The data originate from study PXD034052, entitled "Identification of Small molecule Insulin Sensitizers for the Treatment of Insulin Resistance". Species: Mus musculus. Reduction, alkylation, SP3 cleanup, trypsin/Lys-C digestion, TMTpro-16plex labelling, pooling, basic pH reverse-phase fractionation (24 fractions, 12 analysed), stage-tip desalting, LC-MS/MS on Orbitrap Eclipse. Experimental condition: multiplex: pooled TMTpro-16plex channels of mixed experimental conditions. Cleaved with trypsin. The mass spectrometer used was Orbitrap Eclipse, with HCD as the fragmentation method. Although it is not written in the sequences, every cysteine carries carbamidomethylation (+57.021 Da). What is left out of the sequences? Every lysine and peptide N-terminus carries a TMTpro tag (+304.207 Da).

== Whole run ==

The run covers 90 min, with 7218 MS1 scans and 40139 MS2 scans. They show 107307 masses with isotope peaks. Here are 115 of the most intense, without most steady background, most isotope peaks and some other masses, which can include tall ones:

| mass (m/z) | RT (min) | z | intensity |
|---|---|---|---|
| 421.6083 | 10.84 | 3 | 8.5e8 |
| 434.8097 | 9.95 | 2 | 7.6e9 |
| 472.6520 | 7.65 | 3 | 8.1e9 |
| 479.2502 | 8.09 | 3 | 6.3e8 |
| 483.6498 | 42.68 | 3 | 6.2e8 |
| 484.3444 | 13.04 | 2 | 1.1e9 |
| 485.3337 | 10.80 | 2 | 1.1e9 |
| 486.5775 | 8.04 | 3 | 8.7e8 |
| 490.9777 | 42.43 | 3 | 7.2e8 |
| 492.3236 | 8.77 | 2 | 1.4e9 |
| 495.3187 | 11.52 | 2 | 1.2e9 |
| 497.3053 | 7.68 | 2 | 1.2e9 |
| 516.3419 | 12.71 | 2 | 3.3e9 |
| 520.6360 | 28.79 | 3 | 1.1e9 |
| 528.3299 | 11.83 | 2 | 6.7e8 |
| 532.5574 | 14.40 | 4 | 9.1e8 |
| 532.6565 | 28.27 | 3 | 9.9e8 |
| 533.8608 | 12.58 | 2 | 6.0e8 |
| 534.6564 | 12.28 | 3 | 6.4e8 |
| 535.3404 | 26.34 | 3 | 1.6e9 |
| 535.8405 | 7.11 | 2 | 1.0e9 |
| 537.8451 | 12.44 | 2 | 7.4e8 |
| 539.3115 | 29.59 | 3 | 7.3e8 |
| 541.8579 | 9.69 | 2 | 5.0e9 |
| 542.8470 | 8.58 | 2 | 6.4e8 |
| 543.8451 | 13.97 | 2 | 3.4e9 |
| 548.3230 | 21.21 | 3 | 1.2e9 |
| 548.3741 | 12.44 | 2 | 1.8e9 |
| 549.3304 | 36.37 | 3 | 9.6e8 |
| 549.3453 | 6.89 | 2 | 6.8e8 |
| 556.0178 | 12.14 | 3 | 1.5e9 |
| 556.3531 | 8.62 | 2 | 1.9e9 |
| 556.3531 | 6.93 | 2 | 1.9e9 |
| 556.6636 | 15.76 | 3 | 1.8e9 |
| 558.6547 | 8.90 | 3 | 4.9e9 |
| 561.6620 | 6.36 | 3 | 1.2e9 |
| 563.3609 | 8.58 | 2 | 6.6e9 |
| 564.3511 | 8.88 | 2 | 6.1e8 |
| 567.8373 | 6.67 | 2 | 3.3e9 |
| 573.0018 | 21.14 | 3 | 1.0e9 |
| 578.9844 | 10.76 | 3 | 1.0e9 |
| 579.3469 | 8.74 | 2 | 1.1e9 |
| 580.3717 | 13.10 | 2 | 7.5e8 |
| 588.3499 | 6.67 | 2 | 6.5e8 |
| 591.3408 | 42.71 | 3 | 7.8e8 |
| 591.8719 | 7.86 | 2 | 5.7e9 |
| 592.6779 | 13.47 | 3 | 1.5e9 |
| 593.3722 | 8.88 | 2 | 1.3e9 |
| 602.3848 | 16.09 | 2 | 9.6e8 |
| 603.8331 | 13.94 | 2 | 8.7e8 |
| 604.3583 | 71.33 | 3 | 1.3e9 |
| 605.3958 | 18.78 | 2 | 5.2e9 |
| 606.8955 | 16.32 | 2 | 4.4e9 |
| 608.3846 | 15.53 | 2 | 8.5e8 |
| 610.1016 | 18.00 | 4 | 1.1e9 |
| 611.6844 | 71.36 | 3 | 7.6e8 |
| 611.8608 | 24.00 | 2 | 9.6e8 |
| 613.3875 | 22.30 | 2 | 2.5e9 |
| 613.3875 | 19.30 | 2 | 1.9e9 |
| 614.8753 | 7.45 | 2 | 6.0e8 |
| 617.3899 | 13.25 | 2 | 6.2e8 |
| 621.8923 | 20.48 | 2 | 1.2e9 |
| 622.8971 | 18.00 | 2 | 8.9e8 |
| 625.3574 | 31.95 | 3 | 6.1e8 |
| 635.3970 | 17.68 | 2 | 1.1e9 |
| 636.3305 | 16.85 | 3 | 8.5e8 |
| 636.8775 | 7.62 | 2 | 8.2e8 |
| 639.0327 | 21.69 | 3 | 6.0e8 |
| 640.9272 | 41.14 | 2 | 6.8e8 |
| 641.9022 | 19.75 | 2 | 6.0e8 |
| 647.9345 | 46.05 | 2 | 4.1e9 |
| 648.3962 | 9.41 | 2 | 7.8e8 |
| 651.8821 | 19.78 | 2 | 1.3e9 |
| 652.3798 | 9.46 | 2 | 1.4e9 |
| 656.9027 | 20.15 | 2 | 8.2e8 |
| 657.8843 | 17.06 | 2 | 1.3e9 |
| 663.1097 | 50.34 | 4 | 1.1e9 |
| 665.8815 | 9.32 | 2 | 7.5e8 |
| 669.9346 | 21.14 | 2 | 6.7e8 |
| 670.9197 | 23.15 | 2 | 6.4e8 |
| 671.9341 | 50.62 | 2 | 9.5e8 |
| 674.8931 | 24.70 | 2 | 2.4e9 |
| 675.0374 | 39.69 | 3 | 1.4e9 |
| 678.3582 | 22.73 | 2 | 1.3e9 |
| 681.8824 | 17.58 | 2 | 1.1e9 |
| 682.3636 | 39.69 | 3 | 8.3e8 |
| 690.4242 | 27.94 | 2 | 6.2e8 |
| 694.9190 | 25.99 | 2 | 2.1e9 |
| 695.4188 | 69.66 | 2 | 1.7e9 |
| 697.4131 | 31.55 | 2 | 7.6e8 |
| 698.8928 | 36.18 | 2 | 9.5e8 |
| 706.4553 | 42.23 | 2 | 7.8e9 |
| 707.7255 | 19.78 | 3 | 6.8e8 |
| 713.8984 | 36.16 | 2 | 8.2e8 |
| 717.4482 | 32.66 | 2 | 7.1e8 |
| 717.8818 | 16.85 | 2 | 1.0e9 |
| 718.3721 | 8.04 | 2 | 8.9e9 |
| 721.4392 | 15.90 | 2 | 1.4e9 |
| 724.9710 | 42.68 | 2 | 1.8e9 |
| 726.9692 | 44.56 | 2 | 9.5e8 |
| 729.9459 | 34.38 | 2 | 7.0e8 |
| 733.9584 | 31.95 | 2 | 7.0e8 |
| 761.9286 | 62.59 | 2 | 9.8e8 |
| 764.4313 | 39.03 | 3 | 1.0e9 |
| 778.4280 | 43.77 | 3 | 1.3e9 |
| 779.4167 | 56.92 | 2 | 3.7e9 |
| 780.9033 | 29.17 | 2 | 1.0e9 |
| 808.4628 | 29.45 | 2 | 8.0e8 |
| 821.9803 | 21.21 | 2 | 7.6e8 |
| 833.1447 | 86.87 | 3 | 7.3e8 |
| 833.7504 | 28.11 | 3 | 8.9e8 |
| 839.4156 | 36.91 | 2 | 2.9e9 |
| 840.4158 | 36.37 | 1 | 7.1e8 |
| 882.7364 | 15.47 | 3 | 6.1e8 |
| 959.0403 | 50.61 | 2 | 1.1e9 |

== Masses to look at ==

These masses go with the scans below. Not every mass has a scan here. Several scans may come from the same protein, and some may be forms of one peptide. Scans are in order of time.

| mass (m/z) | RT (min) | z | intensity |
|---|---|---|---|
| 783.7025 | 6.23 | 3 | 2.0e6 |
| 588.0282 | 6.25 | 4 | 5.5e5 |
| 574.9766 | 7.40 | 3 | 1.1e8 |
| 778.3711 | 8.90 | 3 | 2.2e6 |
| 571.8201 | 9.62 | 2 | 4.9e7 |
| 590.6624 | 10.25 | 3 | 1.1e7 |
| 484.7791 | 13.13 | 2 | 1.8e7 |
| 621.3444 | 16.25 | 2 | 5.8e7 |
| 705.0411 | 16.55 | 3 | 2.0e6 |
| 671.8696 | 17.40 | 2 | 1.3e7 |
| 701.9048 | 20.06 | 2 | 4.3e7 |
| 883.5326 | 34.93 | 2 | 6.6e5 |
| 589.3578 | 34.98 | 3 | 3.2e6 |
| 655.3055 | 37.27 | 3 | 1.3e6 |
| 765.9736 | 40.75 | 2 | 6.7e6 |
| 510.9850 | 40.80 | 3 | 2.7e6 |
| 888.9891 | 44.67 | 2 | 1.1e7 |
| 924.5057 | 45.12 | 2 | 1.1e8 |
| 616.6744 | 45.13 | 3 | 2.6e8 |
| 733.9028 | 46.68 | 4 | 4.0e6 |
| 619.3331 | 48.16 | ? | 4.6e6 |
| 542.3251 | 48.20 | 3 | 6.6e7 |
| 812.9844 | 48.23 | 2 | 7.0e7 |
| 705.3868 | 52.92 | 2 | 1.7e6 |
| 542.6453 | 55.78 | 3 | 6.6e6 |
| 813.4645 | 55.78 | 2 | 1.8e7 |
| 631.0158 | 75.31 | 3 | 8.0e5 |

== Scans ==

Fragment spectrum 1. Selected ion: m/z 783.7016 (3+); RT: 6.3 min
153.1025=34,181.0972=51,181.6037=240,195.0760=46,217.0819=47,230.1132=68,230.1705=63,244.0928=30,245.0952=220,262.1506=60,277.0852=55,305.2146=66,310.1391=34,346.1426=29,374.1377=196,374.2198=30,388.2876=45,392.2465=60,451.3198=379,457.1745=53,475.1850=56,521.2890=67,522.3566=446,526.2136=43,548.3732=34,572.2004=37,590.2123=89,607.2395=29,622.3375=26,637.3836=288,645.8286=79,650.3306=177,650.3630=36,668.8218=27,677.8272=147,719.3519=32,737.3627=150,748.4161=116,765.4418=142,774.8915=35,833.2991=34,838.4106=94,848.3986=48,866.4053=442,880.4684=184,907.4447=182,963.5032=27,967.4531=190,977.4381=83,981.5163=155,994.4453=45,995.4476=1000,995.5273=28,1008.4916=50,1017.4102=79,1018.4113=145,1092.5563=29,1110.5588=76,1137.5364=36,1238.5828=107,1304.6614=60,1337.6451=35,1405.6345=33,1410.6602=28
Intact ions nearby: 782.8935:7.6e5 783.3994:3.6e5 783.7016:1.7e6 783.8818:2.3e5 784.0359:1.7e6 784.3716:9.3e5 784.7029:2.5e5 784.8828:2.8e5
Suggested sequence: SEESEEPM[Oxidation]ETDQN[Deamidated]AK
Match probability: 0.90
Competing matches: SEESEEP[Oxidation]METDQN[Deamidated]AK (0.10)
Source protein: Heat shock 70 kDa protein 4 (Hspa4, Q61316)
What each peak is (top candidate):
ion	m/z
int. ES	217.0819
int. DQ	244.0928
int. PM[Oxidation]	245.0952
int. M[Oxidation]E	277.0852
tag ion	305.2146
int. EPM[Oxidation]	374.1377
b1	392.2465
y1	451.3198
int. PM[Oxidation]ET	475.1850
b2	521.2890
y2	522.3566
int. PM[Oxidation]ETD	590.2123
a3	622.3375
y3	637.3836
y9-CH4SO++	645.8286
b3	650.3306
y9-H2O++	668.8218
y9++	677.8272
b4-H2O	719.3519
b4	737.3627
y4-NH3	748.4161
y4	765.4418
a5	838.4106
b5-H2O	848.3986
b5	866.4053
y5	880.4684
y6-H2O	963.5032
a6	967.4531
b6-H2O	977.4381
y6	981.5163
b6	995.4476
y7-H2O	1092.5563
y7	1110.5588
b10-CH4SO	1405.6345

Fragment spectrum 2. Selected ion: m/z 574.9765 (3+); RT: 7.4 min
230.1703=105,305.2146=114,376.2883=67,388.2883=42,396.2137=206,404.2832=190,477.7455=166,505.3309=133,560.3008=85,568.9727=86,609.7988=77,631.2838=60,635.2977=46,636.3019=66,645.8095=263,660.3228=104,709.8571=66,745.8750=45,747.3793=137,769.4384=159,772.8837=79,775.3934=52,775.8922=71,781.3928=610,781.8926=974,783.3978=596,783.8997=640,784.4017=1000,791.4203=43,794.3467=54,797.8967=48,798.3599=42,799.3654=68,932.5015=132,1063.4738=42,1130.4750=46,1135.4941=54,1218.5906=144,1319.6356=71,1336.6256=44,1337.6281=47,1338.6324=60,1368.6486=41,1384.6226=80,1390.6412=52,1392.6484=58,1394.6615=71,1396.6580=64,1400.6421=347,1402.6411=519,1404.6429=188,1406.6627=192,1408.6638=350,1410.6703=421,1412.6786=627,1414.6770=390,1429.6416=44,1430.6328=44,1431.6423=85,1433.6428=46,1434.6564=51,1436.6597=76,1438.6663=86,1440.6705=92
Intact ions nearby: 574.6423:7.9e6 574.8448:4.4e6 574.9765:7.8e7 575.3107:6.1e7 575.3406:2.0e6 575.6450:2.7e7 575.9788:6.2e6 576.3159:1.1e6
Suggested sequence: no peptide assigned

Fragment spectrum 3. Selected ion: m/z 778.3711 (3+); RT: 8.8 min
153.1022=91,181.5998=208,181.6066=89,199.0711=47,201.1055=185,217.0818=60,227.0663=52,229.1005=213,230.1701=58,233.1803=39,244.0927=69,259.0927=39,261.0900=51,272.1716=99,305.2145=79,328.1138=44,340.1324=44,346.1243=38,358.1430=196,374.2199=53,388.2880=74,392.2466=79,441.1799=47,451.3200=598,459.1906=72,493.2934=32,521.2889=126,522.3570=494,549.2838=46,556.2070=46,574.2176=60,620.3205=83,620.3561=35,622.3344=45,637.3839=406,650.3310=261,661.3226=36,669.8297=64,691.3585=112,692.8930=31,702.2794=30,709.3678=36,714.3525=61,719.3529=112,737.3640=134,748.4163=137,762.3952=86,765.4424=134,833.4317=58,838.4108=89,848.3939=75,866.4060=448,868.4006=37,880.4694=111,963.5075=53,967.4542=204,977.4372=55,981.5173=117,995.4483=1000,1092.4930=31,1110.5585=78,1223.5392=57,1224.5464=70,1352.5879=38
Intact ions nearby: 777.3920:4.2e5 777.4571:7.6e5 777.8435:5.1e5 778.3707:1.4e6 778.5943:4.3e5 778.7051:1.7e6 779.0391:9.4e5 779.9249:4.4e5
Compared with scan 1, the neutral mass is about 15.99 Da lighter. The peaks in common include that scan's b6, y1, y2, y3, y4, y5, y6 and y7. Moved by the same mass, divided by the ion's charge: that scan's y9++ to 669.8297.
Suggested sequence: SEESEEPMETDQN[Deamidated]AK
Match probability: 0.99
Source protein: Heat shock 70 kDa protein 4 (Hspa4, Q61316)
What each peak is:
ion	m/z
int. ES-H2O	199.0711
int. PM-CO	201.1055
int. ES	217.0818
int. PM	229.1005
int. DQ	244.0927
int. EE	259.0927
int. ME	261.0900
tag ion	305.2145
int. EES-H2O	328.1138
int. EPM-H2O	340.1324
int. EES	346.1243
int. EPM	358.1430
b1	392.2466
y1	451.3200
int. PMET	459.1906
a2	493.2934
b2	521.2889
y2	522.3570
int. PMETD	574.2176
y3-NH3	620.3561
a3	622.3344
y3	637.3839
b3	650.3310
y9-NH3++	661.3226
y9++	669.8297
int. PMETDQ	702.2794
a4	709.3678
b4-H2O	719.3529
b4	737.3640
y4-NH3	748.4163
y4	765.4424
a5	838.4108
b5-H2O	848.3939
b5	866.4060
y5	880.4694
y6-H2O	963.5075
a6	967.4542
b6-H2O	977.4372
y6	981.5173
b6	995.4483
b7	1092.4930
y7	1110.5585
b8	1223.5392
b8 13C	1224.5464
b9	1352.5879

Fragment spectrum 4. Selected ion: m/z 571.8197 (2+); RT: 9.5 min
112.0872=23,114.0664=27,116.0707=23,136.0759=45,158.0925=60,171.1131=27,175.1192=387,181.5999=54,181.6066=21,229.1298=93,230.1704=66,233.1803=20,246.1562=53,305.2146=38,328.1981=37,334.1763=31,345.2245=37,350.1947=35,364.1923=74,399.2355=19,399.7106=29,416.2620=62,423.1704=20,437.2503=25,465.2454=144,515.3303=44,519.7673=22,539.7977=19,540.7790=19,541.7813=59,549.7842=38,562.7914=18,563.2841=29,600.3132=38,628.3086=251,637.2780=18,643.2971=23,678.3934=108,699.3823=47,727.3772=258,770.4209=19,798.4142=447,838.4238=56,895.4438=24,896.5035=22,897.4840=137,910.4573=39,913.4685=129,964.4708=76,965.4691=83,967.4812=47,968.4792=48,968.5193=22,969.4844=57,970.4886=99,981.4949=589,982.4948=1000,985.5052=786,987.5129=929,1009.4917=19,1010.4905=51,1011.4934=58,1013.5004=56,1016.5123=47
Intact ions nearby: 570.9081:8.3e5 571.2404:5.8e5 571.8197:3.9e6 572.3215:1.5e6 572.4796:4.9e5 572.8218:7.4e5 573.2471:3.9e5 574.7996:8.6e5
Suggested sequence: CYVAVAR
Match probability: 0.99
Source protein: Heat shock 70 kDa protein 4 (Hspa4, Q61316)
What each peak is:
ion	m/z
imm. R-NH3	112.0872
imm. Y	136.0759
y1-NH3	158.0925
y1	175.1192
y2-NH3	229.1298
y2	246.1562
tag ion	305.2146
y3-NH3	328.1981
int. YVA	334.1763
y3	345.2245
y4-NH3	399.2355
y4	416.2620
a1	437.2503
b1	465.2454
y5	515.3303
a2	600.3132
b2	628.3086
y6	678.3934
a3	699.3823
b3	727.3772
a4	770.4209
b4	798.4142
b5	897.4840
b6	968.5193

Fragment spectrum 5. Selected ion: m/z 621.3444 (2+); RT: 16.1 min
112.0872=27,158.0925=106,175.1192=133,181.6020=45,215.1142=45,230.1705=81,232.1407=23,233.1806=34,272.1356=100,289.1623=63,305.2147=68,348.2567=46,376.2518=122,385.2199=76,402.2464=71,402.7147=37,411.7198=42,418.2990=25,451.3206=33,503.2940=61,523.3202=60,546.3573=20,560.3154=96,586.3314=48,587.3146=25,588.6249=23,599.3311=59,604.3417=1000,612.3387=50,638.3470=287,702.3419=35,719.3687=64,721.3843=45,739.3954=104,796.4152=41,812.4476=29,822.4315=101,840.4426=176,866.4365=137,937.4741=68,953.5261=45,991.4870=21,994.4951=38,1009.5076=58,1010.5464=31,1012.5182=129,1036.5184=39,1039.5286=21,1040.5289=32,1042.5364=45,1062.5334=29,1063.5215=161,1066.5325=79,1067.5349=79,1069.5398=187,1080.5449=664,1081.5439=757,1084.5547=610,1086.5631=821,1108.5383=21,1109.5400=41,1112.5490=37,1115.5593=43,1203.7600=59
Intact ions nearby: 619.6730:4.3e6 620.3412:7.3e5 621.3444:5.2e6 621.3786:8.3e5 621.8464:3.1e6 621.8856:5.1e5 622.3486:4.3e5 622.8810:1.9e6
Suggested sequence: AFDTTLGGR
Match probability: 0.99
Source protein: Heat shock 70 kDa protein 4 (Hspa4, Q61316)
What each peak is:
ion	m/z
imm. R-NH3	112.0872
y1-NH3	158.0925
y1	175.1192
y2-NH3	215.1142
y2	232.1407
y3-NH3	272.1356
y3	289.1623
tag ion	305.2147
a1	348.2567
b1	376.2518
y4-NH3	385.2199
y4	402.2464
y5	503.2940
b2	523.3202
y6-H2O	586.3314
y6-NH3	587.3146
y6	604.3417
precursor-H2O++	612.3387
b3	638.3470
y7-NH3	702.3419
y7	719.3687
b4-H2O	721.3843
b4	739.3954
a5	812.4476
b5-H2O	822.4315
b5	840.4426
y8	866.4365
b6	953.5261
b7	1010.5464

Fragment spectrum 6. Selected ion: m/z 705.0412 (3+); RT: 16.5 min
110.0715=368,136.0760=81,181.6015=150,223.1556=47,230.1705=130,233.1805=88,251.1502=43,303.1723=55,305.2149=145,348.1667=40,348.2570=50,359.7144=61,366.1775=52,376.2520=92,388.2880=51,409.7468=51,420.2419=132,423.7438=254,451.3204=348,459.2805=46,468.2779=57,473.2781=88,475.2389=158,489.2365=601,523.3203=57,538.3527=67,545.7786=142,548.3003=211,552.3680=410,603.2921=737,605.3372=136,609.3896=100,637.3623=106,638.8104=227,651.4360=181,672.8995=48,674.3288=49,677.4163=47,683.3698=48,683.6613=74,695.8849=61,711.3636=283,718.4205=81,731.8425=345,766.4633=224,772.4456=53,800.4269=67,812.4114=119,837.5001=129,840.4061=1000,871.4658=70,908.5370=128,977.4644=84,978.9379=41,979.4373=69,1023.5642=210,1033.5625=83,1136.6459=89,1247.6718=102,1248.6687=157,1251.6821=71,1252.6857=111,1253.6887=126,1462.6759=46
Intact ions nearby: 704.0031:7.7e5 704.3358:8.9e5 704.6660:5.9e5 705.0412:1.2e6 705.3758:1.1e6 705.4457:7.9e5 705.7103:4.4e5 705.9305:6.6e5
Suggested sequence: DQYEHLDAADVTK
Match probability: 0.99
Source protein: Heat shock 70 kDa protein 4 (Hspa4, Q61316)
What each peak is:
ion	m/z
imm. H	110.0715
imm. Y	136.0760
int. HL-CO	223.1556
int. HL	251.1502
tag ion	305.2149
int. HLD	366.1775
b1	420.2419
y1	451.3204
b5++	489.2365
b6++	545.7786
b2	548.3003
y2	552.3680
b7++	603.2921
y9++	637.3623
b8++	638.8104
y3	651.4360
b9++	674.3288
a3	683.3698
b3	711.3636
b10++	731.8425
y4	766.4633
a4	812.4114
y5	837.5001
b4	840.4061
y6	908.5370
b5	977.4644
y7	1023.5642
y8	1136.6459
b10	1462.6759

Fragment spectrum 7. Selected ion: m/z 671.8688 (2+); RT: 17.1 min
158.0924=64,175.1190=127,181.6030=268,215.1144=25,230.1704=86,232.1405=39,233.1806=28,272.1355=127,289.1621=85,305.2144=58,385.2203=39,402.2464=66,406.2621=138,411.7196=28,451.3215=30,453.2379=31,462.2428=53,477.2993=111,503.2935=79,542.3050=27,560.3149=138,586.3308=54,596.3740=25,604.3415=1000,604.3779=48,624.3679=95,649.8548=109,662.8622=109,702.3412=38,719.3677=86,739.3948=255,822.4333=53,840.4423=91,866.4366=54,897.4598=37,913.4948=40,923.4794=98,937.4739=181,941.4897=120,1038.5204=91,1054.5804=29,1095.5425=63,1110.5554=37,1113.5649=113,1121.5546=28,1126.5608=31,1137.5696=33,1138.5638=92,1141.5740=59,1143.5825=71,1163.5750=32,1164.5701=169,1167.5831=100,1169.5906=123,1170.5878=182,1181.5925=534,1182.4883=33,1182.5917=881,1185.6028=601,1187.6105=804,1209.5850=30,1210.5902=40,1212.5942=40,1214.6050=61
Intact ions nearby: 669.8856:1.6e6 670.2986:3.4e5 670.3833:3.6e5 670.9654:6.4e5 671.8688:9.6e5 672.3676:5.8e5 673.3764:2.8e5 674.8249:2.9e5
Compared with scan 5, the neutral mass is about 101.05 Da heavier. Shared peaks include that scan's y1, y2, y3, y4, y5, y6, y7 and y8. Moved by the same mass: that scan's b1 to 477.2993 (b2 here), b2 to 624.3679 (b3 here), b3 to 739.3948 (b4 here), b4 to 840.4423 (b5 here), b5 to 941.4897 (b6 here).
Suggested sequence: TAFDTTLGGR
Match probability: 0.99
Source protein: Heat shock 70 kDa protein 4 (Hspa4, Q61316)
What each peak is:
ion	m/z
y1-NH3	158.0924
y1	175.1190
y2-NH3	215.1144
y2	232.1405
y3-NH3	272.1355
y3	289.1621
tag ion	305.2144
y4-NH3	385.2203
y4	402.2464
b1	406.2621
b2	477.2993
y5	503.2935
y6-H2O	586.3308
a3	596.3740
y6	604.3415
b3	624.3679
precursor-H2O++	662.8622
y7-NH3	702.3412
y7	719.3677
b4	739.3948
b5-H2O	822.4333
b5	840.4423
y8	866.4366
a6	913.4948
b6-H2O	923.4794
y9	937.4739
b6	941.4897
b7	1054.5804

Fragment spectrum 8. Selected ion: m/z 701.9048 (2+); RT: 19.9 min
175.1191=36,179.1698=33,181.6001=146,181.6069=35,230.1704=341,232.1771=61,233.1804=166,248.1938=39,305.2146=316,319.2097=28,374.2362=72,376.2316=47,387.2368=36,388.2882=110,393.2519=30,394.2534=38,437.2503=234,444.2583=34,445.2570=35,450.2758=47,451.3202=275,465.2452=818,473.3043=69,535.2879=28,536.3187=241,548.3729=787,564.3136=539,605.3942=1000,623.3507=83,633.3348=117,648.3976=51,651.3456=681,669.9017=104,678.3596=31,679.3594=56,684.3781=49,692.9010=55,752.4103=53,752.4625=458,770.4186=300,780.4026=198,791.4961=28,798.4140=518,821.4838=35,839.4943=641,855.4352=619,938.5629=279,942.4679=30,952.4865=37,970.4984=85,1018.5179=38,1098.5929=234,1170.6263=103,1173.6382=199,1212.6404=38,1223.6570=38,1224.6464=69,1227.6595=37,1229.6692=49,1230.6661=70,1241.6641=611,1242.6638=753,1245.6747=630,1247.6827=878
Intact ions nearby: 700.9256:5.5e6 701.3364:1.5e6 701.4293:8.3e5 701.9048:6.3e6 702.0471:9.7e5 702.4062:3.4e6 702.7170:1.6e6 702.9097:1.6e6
Suggested sequence: CVSFGPK
Match probability: 0.99
Source protein: Heat shock 70 kDa protein 4 (Hspa4, Q61316)
What each peak is:
ion	m/z
tag ion	305.2146
a1	437.2503
y1	451.3202
b1	465.2452
a2	536.3187
y2	548.3729
b2	564.3136
y3	605.3942
a3	623.3507
b3-H2O	633.3348
b3	651.3456
precursor-H2O++	692.9010
y4	752.4625
a4	770.4186
b4-H2O	780.4026
b4	798.4140
y5-H2O	821.4838
y5	839.4943
b5	855.4352
y6	938.5629
b6	952.4865

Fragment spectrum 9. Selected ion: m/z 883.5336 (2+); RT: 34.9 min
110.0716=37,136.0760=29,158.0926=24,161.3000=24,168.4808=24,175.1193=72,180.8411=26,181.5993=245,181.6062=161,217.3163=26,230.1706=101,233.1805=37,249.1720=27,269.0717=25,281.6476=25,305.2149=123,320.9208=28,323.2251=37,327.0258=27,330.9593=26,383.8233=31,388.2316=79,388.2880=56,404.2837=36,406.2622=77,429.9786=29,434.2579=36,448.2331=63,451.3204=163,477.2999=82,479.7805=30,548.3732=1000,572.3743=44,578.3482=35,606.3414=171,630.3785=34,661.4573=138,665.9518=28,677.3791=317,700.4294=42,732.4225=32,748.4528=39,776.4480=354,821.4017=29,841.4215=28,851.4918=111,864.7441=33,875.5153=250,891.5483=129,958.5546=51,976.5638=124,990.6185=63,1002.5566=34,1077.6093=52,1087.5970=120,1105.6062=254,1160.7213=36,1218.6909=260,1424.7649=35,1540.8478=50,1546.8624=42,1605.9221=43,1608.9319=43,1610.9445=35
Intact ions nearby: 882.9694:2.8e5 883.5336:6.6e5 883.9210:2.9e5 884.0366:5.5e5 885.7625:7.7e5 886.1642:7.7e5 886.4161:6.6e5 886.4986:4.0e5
Suggested sequence: TAEAVVTEIPK
Match probability: 0.99
Source protein: 60 kDa heat shock protein, mitochondrial (Hspd1, P63038)
What each peak is:
ion	m/z
tag ion	305.2149
b1	406.2622
y1	451.3204
b2	477.2999
y2	548.3732
a3	578.3482
b3	606.3414
y3	661.4573
b4	677.3791
a5	748.4528
b5	776.4480
b6	875.5153
y5	891.5483
b7-H2O	958.5546
b7	976.5638
y6	990.6185
a8	1077.6093
b8-H2O	1087.5970
b8	1105.6062
y8	1160.7213
b9	1218.6909

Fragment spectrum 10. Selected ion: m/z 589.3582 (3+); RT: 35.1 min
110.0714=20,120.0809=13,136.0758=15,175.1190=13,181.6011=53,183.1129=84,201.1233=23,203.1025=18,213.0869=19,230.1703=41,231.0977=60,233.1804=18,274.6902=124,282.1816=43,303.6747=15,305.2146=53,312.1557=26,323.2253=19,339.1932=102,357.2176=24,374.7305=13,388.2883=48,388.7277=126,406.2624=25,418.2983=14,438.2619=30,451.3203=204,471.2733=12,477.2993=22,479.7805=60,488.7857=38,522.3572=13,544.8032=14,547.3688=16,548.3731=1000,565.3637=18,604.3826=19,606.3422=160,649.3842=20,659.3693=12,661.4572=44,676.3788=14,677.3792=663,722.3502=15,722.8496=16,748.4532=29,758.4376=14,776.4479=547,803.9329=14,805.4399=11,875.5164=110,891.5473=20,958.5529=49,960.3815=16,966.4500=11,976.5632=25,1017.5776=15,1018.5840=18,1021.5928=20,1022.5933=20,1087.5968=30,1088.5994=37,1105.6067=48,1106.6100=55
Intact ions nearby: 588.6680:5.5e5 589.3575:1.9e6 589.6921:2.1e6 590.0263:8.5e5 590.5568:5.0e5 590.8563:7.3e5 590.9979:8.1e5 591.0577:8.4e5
Same neutral mass as scan 9, in a different charge state and at about the same time. Recurring here: scan 9's b5, b6, b7, b8, y1, y2, y3 and y5.
Suggested sequence: TAEAVVTEIPK
Match probability: 0.99
Source protein: 60 kDa heat shock protein, mitochondrial (Hspd1, P63038)
What each peak is:
ion	m/z
int. VT-H2O	183.1129
int. VT	201.1233
int. TE-CO	203.1025
int. TE-H2O	213.0869
int. TE	231.0977
y2++	274.6902
tag ion	305.2146
b1	406.2624
y1	451.3203
b2	477.2993
y2	548.3731
b3	606.3422
a4	649.3842
b4-H2O	659.3693
y3	661.4572
b4	677.3792
a5	748.4532
b5-H2O	758.4376
b5	776.4479
b6	875.5164
y5	891.5473
b7-H2O	958.5529
b7	976.5632
b8-H2O	1087.5968
b8-H2O 13C	1088.5994
b8	1105.6067
b8 13C	1106.6100

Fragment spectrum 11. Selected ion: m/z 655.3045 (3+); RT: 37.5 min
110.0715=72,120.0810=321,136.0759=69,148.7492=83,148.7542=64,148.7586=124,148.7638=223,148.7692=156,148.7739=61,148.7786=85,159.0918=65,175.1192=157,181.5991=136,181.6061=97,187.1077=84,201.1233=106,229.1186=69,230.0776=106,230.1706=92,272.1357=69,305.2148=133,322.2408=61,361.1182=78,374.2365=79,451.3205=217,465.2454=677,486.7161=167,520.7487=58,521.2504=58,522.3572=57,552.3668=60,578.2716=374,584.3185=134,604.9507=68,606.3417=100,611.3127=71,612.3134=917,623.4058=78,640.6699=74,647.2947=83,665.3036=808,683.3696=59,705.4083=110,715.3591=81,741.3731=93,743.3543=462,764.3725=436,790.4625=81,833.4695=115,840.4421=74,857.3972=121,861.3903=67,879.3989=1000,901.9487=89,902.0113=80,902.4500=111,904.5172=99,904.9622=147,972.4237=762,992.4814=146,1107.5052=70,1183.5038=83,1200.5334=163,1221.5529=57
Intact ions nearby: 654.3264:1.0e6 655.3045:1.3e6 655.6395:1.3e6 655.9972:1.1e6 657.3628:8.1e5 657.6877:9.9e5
Suggested sequence: CFMNDIDVSGTMNR
Match probability: 0.99
Source protein: Heat shock 70 kDa protein 4 (Hspa4, Q61316)
What each peak is:
ion	m/z
imm. F	120.0810
y1	175.1192
int. VS	187.1077
int. DI-CO	201.1233
int. DI	229.1186
int. ND	230.0776
y2-NH3	272.1357
tag ion	305.2148
int. MND	361.1182
b1	465.2454
y4	521.2504
y5	578.2716
a2	584.3185
b2	612.3134
y6-H2O	647.2947
y6	665.3036
a3	715.3591
b3	743.3543
y7	764.3725
b4	857.3972
y8-H2O	861.3903
y8	879.3989
b5	972.4237
y9	992.4814
y10	1107.5052
b7-NH3	1183.5038
b7	1200.5334
y11	1221.5529

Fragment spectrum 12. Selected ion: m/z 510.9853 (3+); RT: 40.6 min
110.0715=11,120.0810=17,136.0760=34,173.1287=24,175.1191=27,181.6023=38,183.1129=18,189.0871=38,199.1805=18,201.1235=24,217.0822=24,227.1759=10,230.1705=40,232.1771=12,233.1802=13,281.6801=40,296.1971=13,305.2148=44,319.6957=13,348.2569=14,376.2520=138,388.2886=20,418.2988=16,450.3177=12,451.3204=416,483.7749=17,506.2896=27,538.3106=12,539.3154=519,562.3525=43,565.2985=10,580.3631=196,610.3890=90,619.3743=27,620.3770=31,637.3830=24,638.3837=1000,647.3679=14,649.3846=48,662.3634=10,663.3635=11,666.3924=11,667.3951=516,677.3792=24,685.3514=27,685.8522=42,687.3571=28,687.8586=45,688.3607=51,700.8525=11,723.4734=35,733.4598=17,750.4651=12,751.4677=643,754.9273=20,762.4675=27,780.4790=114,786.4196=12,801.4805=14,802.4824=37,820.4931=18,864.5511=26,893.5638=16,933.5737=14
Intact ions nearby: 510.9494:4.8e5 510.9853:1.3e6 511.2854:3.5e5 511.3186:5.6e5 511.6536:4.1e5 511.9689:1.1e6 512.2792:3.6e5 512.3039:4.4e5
Suggested sequence: AYVLLSEK
Match probability: 0.99
Source protein: 60 kDa heat shock protein, mitochondrial (Hspd1, P63038)
What each peak is:
ion	m/z
imm. Y	136.0760
int. LS-CO	173.1287
int. LS-H2O	183.1129
int. SE-CO	189.0871
int. LL-CO	199.1805
int. LS	201.1235
int. SE	217.0822
int. LL	227.1759
y2-H2O++	281.6801
tag ion	305.2148
a1	348.2569
b1	376.2520
y1	451.3204
b2	539.3154
y2-H2O	562.3525
y2	580.3631
a3	610.3890
b3-H2O	620.3770
b3	638.3837
y3-H2O	649.3846
y3	667.3951
a4	723.4734
b4-H2O	733.4598
b4	751.4677
y4-H2O	762.4675
y4	780.4790
b5	864.5511
y5	893.5638
b6-H2O	933.5737

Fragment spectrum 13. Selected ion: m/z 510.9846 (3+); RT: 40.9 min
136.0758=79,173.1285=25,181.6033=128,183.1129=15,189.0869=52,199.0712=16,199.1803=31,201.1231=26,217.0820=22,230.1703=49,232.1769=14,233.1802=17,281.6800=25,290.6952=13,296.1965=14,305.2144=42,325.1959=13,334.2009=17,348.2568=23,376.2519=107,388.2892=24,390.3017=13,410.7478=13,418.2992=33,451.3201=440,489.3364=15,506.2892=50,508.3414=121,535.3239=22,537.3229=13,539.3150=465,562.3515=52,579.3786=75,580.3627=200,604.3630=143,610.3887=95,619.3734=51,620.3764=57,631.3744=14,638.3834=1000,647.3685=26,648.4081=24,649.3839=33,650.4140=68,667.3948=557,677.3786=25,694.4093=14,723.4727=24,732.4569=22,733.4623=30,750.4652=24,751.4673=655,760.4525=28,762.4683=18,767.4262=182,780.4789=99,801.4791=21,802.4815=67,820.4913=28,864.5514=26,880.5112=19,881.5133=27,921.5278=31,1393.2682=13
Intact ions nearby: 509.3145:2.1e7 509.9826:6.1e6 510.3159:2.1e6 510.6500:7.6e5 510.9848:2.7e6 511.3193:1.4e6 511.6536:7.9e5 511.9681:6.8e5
The same precursor as scan 12 and at about the same time. Recurring here: scan 12's b2, b3, b4, b5, y1, y2, y3 and y4.
Suggested sequence: AYVLLSEK
Match probability: 0.99
Source protein: 60 kDa heat shock protein, mitochondrial (Hspd1, P63038)
What each peak is:
ion	m/z
imm. Y	136.0758
int. LS-CO	173.1285
int. LS-H2O	183.1129
int. SE-CO	189.0869
int. SE-H2O	199.0712
int. LS	201.1231
int. SE	217.0820
y2-H2O++	281.6800
tag ion	305.2144
y3-H2O++	325.1959
y3++	334.2009
a1	348.2568
b1	376.2519
y1	451.3201
b2	539.3150
y2-H2O	562.3515
y2	580.3627
a3	610.3887
b3-H2O	620.3764
b3	638.3834
y3-H2O	649.3839
y3	667.3948
a4	723.4727
b4-H2O	733.4623
b4	751.4673
y4-H2O	762.4683
y4	780.4789
b5	864.5514

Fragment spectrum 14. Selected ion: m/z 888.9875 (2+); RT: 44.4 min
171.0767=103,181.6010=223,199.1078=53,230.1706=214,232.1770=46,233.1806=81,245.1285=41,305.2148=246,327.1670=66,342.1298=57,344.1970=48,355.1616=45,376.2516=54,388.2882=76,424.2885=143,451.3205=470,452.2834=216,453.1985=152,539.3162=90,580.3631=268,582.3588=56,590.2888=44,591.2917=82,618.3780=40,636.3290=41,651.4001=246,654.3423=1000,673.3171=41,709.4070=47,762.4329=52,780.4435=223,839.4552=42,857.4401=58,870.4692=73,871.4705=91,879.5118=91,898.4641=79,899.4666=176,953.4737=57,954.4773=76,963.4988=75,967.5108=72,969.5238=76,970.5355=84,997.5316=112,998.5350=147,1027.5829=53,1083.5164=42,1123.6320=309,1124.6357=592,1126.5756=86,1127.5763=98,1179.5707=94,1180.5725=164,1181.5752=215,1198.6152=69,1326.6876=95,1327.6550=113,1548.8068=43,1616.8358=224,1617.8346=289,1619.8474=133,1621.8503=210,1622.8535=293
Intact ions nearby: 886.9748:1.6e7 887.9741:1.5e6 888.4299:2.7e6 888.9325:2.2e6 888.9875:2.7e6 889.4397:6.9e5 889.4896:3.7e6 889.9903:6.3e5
Suggested sequence: FSDPFVEAEK
Match probability: 0.99
Source protein: Heat shock 70 kDa protein 4 (Hspa4, Q61316)
What each peak is:
ion	m/z
tag ion	305.2148
int. PFV	344.1970
a1	424.2885
y1	451.3205
b1	452.2834
b2	539.3162
y2	580.3631
b3-H2O	636.3290
y3	651.4001
b3	654.3423
int. PFVEAE	673.3171
y4-H2O	762.4329
y4	780.4435
a5	870.4692
y5	879.5118
b5	898.4641
b6	997.5316
y7	1123.6320
b7	1126.5756
b7 13C	1127.5763

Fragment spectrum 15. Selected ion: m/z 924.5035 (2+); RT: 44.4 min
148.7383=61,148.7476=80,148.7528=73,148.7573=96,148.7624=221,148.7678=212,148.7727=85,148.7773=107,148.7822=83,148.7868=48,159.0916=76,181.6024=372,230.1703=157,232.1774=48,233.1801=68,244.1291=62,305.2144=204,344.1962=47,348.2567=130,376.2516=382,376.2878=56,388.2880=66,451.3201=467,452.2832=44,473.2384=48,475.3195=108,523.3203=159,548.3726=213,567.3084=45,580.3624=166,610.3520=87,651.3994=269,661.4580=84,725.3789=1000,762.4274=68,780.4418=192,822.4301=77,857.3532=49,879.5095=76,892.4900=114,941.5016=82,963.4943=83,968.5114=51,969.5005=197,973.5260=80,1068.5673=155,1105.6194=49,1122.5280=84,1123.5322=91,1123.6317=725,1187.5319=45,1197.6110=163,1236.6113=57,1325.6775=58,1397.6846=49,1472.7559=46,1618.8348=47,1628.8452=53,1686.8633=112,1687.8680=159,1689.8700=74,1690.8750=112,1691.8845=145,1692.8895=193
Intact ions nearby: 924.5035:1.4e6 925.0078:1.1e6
Against scan 14, this peptide measures about 71.03 Da heavier. The peaks in common include scan 14's y1, y2, y3, y4, y5 and y7. Moved by the same mass: that scan's b1 to 523.3203 (b2 here), b2 to 610.3520 (b3 here), b3 to 725.3789 (b4 here), b5 to 969.5005 (b6 here), b6 to 1068.5673 (b7 here).
Suggested sequence: AFSDPFVEAEK
Match probability: 0.99
Source protein: Heat shock 70 kDa protein 4 (Hspa4, Q61316)
What each peak is:
ion	m/z
tag ion	305.2144
int. PFV	344.1962
a1	348.2567
b1	376.2516
y1	451.3201
int. PFVE	473.2384
b2	523.3203
y2	580.3624
b3	610.3520
y3	651.3994
b4	725.3789
y4-H2O	762.4274
y4	780.4418
b5	822.4301
y5	879.5095
a6	941.5016
b6	969.5005
b7	1068.5673
y7-H2O	1105.6194
y7	1123.6317
b8	1197.6110
b10	1397.6846
y10	1472.7559

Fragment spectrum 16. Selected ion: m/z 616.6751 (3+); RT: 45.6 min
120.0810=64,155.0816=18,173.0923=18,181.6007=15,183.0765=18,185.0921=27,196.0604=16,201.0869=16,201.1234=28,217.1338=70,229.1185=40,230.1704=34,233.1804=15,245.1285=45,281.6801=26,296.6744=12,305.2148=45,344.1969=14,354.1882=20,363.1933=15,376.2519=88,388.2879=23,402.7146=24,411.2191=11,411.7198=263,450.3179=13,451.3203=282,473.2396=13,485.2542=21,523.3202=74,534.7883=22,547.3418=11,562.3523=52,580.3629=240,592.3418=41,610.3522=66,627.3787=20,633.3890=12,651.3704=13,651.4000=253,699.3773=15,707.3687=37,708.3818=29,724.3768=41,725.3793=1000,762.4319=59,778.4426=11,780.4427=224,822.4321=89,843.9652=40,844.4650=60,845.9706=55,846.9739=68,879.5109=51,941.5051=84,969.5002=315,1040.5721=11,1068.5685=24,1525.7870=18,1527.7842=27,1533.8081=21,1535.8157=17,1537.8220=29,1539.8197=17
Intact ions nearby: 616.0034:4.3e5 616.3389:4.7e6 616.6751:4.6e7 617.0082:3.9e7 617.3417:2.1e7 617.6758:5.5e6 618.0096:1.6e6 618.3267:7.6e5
Same neutral mass as scan 15, in a different charge state. Recurring here: scan 15's b5, b6, b7, y1, y2, y3, y4 and y5.
Suggested sequence: AFSDPFVEAEK
Match probability: 0.99
Source protein: Heat shock 70 kDa protein 4 (Hspa4, Q61316)
What each peak is:
ion	m/z
imm. F	120.0810
int. EA-CO	173.0923
int. EA-H2O	183.0765
int. EA	201.0869
int. VE-CO	201.1234
int. PF-CO	217.1338
int. VE	229.1185
int. PF	245.1285
y2-H2O++	281.6801
tag ion	305.2148
int. PFV	344.1969
b1	376.2519
y1	451.3203
int. PFVE	473.2396
b2	523.3202
y2-H2O	562.3523
y2	580.3629
b3-H2O	592.3418
b3	610.3522
y3-H2O	633.3890
y3	651.4000
b4-H2O	707.3687
b4	725.3793
y4-H2O	762.4319
y4	780.4427
b5	822.4321
y5	879.5109
a6	941.5051
b6	969.5002
a7	1040.5721
b7	1068.5685

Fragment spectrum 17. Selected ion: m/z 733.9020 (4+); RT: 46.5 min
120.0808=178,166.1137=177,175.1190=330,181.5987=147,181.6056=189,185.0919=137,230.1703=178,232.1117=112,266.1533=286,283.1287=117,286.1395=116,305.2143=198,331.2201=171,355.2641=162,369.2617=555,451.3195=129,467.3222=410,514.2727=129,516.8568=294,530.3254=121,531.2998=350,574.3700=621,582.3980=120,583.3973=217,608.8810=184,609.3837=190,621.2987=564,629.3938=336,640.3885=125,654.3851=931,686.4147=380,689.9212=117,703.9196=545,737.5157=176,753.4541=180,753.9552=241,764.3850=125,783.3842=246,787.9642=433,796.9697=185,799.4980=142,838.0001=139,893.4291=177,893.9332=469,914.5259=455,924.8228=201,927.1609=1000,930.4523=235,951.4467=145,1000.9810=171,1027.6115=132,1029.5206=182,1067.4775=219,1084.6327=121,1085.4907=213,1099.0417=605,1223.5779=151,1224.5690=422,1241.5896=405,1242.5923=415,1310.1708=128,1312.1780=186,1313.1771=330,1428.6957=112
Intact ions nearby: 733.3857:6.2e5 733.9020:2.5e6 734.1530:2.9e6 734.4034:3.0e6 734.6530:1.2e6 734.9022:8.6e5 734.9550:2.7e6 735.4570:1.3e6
Suggested sequence: KPVVDCVVSVPSFYTDAERR
Match probability: 0.99
Source protein: Heat shock 70 kDa protein 4 (Hspa4, Q61316)
What each peak is:
ion	m/z
imm. F	120.0808
y2++	166.1137
y1	175.1190
int. PS	185.0919
y4++	266.1533
tag ion	305.2143
y2	331.2201
b1++	369.2617
b3++	467.3222
y4-NH3	514.2727
b4++	516.8568
y4	531.2998
b5++	574.3700
y10++	621.2987
b6++	654.3851
b7++	703.9196
b1	737.5157
b8++	753.4541
b8++ 13C	753.9552
b9-H2O++	787.9642
b9++	796.9697
y15++	893.4291
y10-H2O	1223.5779
y10-NH3	1224.5690
y10	1241.5896
y10 13C	1242.5923

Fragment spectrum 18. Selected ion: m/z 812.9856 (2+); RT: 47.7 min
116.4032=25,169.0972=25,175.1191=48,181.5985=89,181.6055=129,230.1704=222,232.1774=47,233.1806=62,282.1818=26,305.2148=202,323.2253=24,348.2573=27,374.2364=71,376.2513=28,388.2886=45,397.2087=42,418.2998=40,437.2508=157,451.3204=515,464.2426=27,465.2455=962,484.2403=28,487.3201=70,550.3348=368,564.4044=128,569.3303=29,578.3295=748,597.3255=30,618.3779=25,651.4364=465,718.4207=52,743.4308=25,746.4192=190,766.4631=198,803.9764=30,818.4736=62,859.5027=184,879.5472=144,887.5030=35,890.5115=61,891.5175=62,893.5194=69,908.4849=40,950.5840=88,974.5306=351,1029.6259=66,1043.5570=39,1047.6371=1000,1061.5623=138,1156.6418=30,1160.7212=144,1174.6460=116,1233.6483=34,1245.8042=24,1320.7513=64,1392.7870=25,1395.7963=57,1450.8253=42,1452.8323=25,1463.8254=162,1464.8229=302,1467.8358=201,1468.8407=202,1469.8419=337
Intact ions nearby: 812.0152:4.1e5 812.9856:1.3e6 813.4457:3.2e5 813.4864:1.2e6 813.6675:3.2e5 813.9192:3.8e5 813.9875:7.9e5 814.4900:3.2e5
Suggested sequence: CIPALDSLK
Match probability: 0.99
Source protein: 60 kDa heat shock protein, mitochondrial (Hspd1, P63038)
What each peak is:
ion	m/z
int. PA	169.0972
int. IPA	282.1818
tag ion	305.2148
int. PALD	397.2087
a1	437.2508
y1	451.3204
b1	465.2455
int. PALDS	484.2403
a2	550.3348
y2	564.4044
b2	578.3295
int. PALDSL	597.3255
y3	651.4364
a4	718.4207
b4	746.4192
y4	766.4631
precursor-H2O++	803.9764
b5	859.5027
y5	879.5472
y6	950.5840
b6	974.5306
y7-H2O	1029.6259
b7-H2O	1043.5570
y7	1047.6371
b7	1061.5623
b8-H2O	1156.6418
y8	1160.7212
b8	1174.6460

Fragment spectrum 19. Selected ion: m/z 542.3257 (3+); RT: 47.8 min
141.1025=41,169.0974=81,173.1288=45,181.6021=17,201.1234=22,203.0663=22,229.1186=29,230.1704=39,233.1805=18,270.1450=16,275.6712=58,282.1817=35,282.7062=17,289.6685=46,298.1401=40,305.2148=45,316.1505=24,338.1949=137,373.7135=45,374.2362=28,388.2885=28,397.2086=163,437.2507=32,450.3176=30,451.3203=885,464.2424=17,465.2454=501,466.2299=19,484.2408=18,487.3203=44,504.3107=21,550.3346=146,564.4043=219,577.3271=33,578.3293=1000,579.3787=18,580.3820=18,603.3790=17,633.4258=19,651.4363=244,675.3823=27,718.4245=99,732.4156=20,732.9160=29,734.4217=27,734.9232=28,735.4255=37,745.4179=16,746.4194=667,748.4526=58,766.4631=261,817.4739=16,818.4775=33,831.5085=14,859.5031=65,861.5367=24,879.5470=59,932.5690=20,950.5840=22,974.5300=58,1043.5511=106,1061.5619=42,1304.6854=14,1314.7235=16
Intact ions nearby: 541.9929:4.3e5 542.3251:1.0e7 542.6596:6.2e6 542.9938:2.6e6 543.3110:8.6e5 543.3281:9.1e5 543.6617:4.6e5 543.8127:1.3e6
The same neutral mass as scan 18, in a different charge state and at about the same time. Recurring here: that scan's b6, b7, y1, y2, y3, y4, y5 and y6.
Suggested sequence: CIPALDSLK
Match probability: 0.99
Source protein: 60 kDa heat shock protein, mitochondrial (Hspd1, P63038)
What each peak is:
ion	m/z
int. PA-CO	141.1025
int. PA	169.0974
int. SL-CO	173.1288
int. SL	201.1234
int. DS	203.0663
int. LD	229.1186
int. IPA	282.1817
y2++	282.7062
int. LDS-H2O	298.1401
tag ion	305.2148
int. LDS	316.1505
int. PALD	397.2086
a1	437.2507
y1	451.3203
b1	465.2454
int. PALDS	484.2408
a2	550.3346
y2	564.4043
b2	578.3293
y3-H2O	633.4258
y3	651.4363
b3	675.3823
a4	718.4245
b4	746.4194
y4-H2O	748.4526
y4	766.4631
a5	831.5085
b5	859.5031
y5-H2O	861.5367
y5	879.5470
y6-H2O	932.5690
y6	950.5840
b6	974.5300
b7-H2O	1043.5511
b7	1061.5619

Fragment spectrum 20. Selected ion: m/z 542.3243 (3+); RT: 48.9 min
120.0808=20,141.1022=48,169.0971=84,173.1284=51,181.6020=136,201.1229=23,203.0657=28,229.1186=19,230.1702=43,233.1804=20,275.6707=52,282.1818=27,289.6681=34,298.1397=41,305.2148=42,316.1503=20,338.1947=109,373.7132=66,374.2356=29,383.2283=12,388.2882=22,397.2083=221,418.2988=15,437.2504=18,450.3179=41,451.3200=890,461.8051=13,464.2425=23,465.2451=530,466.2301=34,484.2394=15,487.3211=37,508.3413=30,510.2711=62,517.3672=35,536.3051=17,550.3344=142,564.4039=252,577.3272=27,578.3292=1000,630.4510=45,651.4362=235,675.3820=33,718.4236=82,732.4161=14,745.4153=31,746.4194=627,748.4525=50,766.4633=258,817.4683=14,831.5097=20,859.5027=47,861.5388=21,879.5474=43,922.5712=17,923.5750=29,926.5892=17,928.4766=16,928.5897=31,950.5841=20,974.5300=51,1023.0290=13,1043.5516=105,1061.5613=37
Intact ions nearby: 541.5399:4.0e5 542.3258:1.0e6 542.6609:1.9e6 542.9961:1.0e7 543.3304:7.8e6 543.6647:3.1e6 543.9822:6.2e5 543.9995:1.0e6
Same precursor as scan 19. Recurring here: scan 19's b6, b7, y1, y2, y3, y4, y5 and y6.
Suggested sequence: CIPALDSLK
Match probability: 0.99
Source protein: 60 kDa heat shock protein, mitochondrial (Hspd1, P63038)
What each peak is:
ion	m/z
int. PA-CO	141.1022
int. PA	169.0971
int. SL-CO	173.1284
int. SL	201.1229
int. DS	203.0657
int. LD	229.1186
int. IPA	282.1818
int. LDS-H2O	298.1397
tag ion	305.2148
int. LDS	316.1503
int. PALD	397.2083
a1	437.2504
y1	451.3200
b1	465.2451
int. PALDS	484.2394
a2	550.3344
y2	564.4039
b2	578.3292
y3	651.4362
b3	675.3820
a4	718.4236
b4	746.4194
y4-H2O	748.4525
y4	766.4633
a5	831.5097
b5	859.5027
y5-H2O	861.5388
y5	879.5474
y6	950.5841
b6	974.5300
b7-H2O	1043.5516
b7	1061.5613

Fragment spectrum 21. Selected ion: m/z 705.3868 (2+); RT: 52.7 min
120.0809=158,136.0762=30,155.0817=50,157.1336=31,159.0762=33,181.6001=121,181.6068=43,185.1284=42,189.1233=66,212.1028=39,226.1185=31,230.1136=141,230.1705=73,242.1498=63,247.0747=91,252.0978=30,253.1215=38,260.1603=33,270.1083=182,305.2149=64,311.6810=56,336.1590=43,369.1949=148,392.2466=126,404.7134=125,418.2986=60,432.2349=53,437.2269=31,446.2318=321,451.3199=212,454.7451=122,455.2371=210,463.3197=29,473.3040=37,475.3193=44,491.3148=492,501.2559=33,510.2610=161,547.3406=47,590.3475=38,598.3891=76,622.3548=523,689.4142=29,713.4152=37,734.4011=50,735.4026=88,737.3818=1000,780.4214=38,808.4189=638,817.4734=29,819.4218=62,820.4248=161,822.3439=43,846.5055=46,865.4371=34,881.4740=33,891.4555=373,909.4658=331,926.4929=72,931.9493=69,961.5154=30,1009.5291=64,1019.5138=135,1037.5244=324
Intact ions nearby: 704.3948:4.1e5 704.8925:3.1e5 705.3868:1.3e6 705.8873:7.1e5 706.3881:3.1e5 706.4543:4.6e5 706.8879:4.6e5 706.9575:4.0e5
Suggested sequence: SVMDATQIAGL
Match probability: 0.99
Source protein: Heat shock 70 kDa protein 4 (Hspa4, Q61316)
What each peak is:
ion	m/z
int. IA-CO	157.1336
int. IA	185.1284
y2	189.1233
int. TQ-H2O	212.1028
int. TQ	230.1136
y3-H2O	242.1498
int. MD	247.0747
y3	260.1603
tag ion	305.2149
b1	392.2466
a2	463.3197
b2-H2O	473.3040
b2	491.3148
b3	622.3548
b4	737.3818
a5	780.4214
b5	808.4189
a6	881.4740
b6-H2O	891.4555
b6	909.4658
a7	1009.5291
b7-H2O	1019.5138
b7	1037.5244

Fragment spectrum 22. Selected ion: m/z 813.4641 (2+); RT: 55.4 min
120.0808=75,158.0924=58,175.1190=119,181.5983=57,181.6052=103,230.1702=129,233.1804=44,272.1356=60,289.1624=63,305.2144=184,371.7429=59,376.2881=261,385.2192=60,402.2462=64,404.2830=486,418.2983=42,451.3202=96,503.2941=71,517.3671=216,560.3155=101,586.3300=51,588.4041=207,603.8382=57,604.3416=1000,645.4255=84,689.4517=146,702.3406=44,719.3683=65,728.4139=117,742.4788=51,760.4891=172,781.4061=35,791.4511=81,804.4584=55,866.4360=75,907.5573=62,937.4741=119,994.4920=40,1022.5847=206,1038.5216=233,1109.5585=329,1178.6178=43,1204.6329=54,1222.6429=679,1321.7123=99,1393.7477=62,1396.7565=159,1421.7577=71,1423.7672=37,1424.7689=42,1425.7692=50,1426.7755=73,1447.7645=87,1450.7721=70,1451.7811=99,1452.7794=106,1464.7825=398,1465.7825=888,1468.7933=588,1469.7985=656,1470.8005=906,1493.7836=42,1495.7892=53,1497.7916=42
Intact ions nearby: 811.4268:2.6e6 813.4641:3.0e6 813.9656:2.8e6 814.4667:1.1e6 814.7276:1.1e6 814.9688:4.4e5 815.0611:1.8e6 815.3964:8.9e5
Against scan 7, this peptide measures about 283.19 Da heavier. The peaks in common include that scan's y1, y3, y4, y5, y6, y7, y8 and y9. Moved by the same mass: that scan's b1 to 689.4517 (b4 here), b2 to 760.4891 (b5 here), b3 to 907.5573 (b6 here), b4 to 1022.5847 (b7 here).
Suggested sequence: VLATAFDTTLGGR
Match probability: 0.99
Source protein: Heat shock 70 kDa protein 4 (Hspa4, Q61316)
What each peak is:
ion	m/z
imm. F	120.0808
y1-NH3	158.0924
y1	175.1190
y3-NH3	272.1356
y3	289.1624
tag ion	305.2144
a1	376.2881
y4-NH3	385.2192
y4	402.2462
b1	404.2830
y5	503.2941
b2	517.3671
y6-H2O	586.3300
b3	588.4041
y6	604.3416
b4	689.4517
y7-NH3	702.3406
y7	719.3683
b5-H2O	742.4788
b5	760.4891
precursor-H2O++	804.4584
y8	866.4360
b6	907.5573
y9	937.4741
b7	1022.5847
y10	1038.5216
y11	1109.5585
y12-H2O	1204.6329
y12	1222.6429

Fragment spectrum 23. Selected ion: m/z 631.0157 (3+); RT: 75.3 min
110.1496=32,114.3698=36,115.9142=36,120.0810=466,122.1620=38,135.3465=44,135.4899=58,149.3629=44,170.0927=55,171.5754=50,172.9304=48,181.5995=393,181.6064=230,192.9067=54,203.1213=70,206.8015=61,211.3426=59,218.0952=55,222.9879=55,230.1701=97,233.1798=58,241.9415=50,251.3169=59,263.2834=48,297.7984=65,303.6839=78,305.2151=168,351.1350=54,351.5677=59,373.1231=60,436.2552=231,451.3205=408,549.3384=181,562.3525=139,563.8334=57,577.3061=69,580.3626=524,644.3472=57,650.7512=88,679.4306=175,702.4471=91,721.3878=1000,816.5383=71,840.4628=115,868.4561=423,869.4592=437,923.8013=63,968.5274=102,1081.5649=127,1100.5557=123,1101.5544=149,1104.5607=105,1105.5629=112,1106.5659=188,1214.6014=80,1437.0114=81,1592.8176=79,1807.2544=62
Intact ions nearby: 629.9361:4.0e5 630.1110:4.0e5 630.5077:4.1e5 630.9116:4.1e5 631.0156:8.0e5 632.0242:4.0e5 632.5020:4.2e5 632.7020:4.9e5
Suggested sequence: MLGDFVNMVEK
Match probability: 0.99
Source protein: 60 kDa heat shock protein, mitochondrial (Hspd1, P63038)
What each peak is:
ion	m/z
imm. F	120.0810
tag ion	305.2151
b1	436.2552
y1	451.3205
b2	549.3384
y2-H2O	562.3525
y2	580.3626
y3	679.4306
b4	721.3878
a5	840.4628
b5	868.4561
b5 13C	869.4592
b7	1081.5649

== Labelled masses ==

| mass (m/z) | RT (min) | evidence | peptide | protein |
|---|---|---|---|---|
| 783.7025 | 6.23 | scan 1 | SEESEEPM[Oxidation]ETDQN[Deamidated]AK (site uncertain) | Hspa4 |
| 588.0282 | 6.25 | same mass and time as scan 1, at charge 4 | SEESEEPM[Oxidation]ETDQN[Deamidated]AK (site uncertain) | Hspa4 |
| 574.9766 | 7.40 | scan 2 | unknown | - |
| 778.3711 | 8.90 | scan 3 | SEESEEPMETDQN[Deamidated]AK | Hspa4 |
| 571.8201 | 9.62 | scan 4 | CYVAVAR | Hspa4 |
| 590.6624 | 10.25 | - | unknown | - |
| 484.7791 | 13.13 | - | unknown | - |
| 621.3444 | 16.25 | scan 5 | AFDTTLGGR | Hspa4 |
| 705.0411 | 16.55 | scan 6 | DQYEHLDAADVTK | Hspa4 |
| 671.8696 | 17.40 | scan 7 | TAFDTTLGGR | Hspa4 |
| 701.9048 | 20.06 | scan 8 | CVSFGPK | Hspa4 |
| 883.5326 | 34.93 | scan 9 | TAEAVVTEIPK | Hspd1 |
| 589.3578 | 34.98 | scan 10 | TAEAVVTEIPK | Hspd1 |
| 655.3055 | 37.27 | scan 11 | CFMNDIDVSGTMNR | Hspa4 |
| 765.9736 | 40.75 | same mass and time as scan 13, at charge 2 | AYVLLSEK | Hspd1 |
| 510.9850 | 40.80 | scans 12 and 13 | AYVLLSEK | Hspd1 |
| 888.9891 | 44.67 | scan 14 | FSDPFVEAEK | Hspa4 |
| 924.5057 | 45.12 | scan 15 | AFSDPFVEAEK | Hspa4 |
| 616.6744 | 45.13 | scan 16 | AFSDPFVEAEK | Hspa4 |
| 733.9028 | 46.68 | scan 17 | KPVVDCVVSVPSFYTDAERR | Hspa4 |
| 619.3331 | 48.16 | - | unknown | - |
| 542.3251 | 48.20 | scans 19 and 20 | CIPALDSLK | Hspd1 |
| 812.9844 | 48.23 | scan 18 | CIPALDSLK | Hspd1 |
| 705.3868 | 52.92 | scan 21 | SVMDATQIAGL | Hspa4 |
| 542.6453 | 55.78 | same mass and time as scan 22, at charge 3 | VLATAFDTTLGGR | Hspa4 |
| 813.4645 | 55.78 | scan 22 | VLATAFDTTLGGR | Hspa4 |
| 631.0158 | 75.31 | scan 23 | MLGDFVNMVEK | Hspd1 |

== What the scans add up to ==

- Scans 1, 3, 4, 5, 6, 7, 8, 11, 14, 15, 16, 17, 21 and 22: 12 peptides of Heat shock 70 kDa protein 4 (Hspa4, Q61316). These scans cover residues 13-19, 38-44, 74-84, 135-165, 222-234, 290-303, 503-517 and 722-734 of its 841 residues.
- Scans 9, 10, 12, 13, 18, 19, 20 and 23: 4 peptides of 60 kDa heat shock protein, mitochondrial (Hspd1, P63038). These scans cover residues 242-249, 447-455, 506-516 and 541-551 of its 573 residues.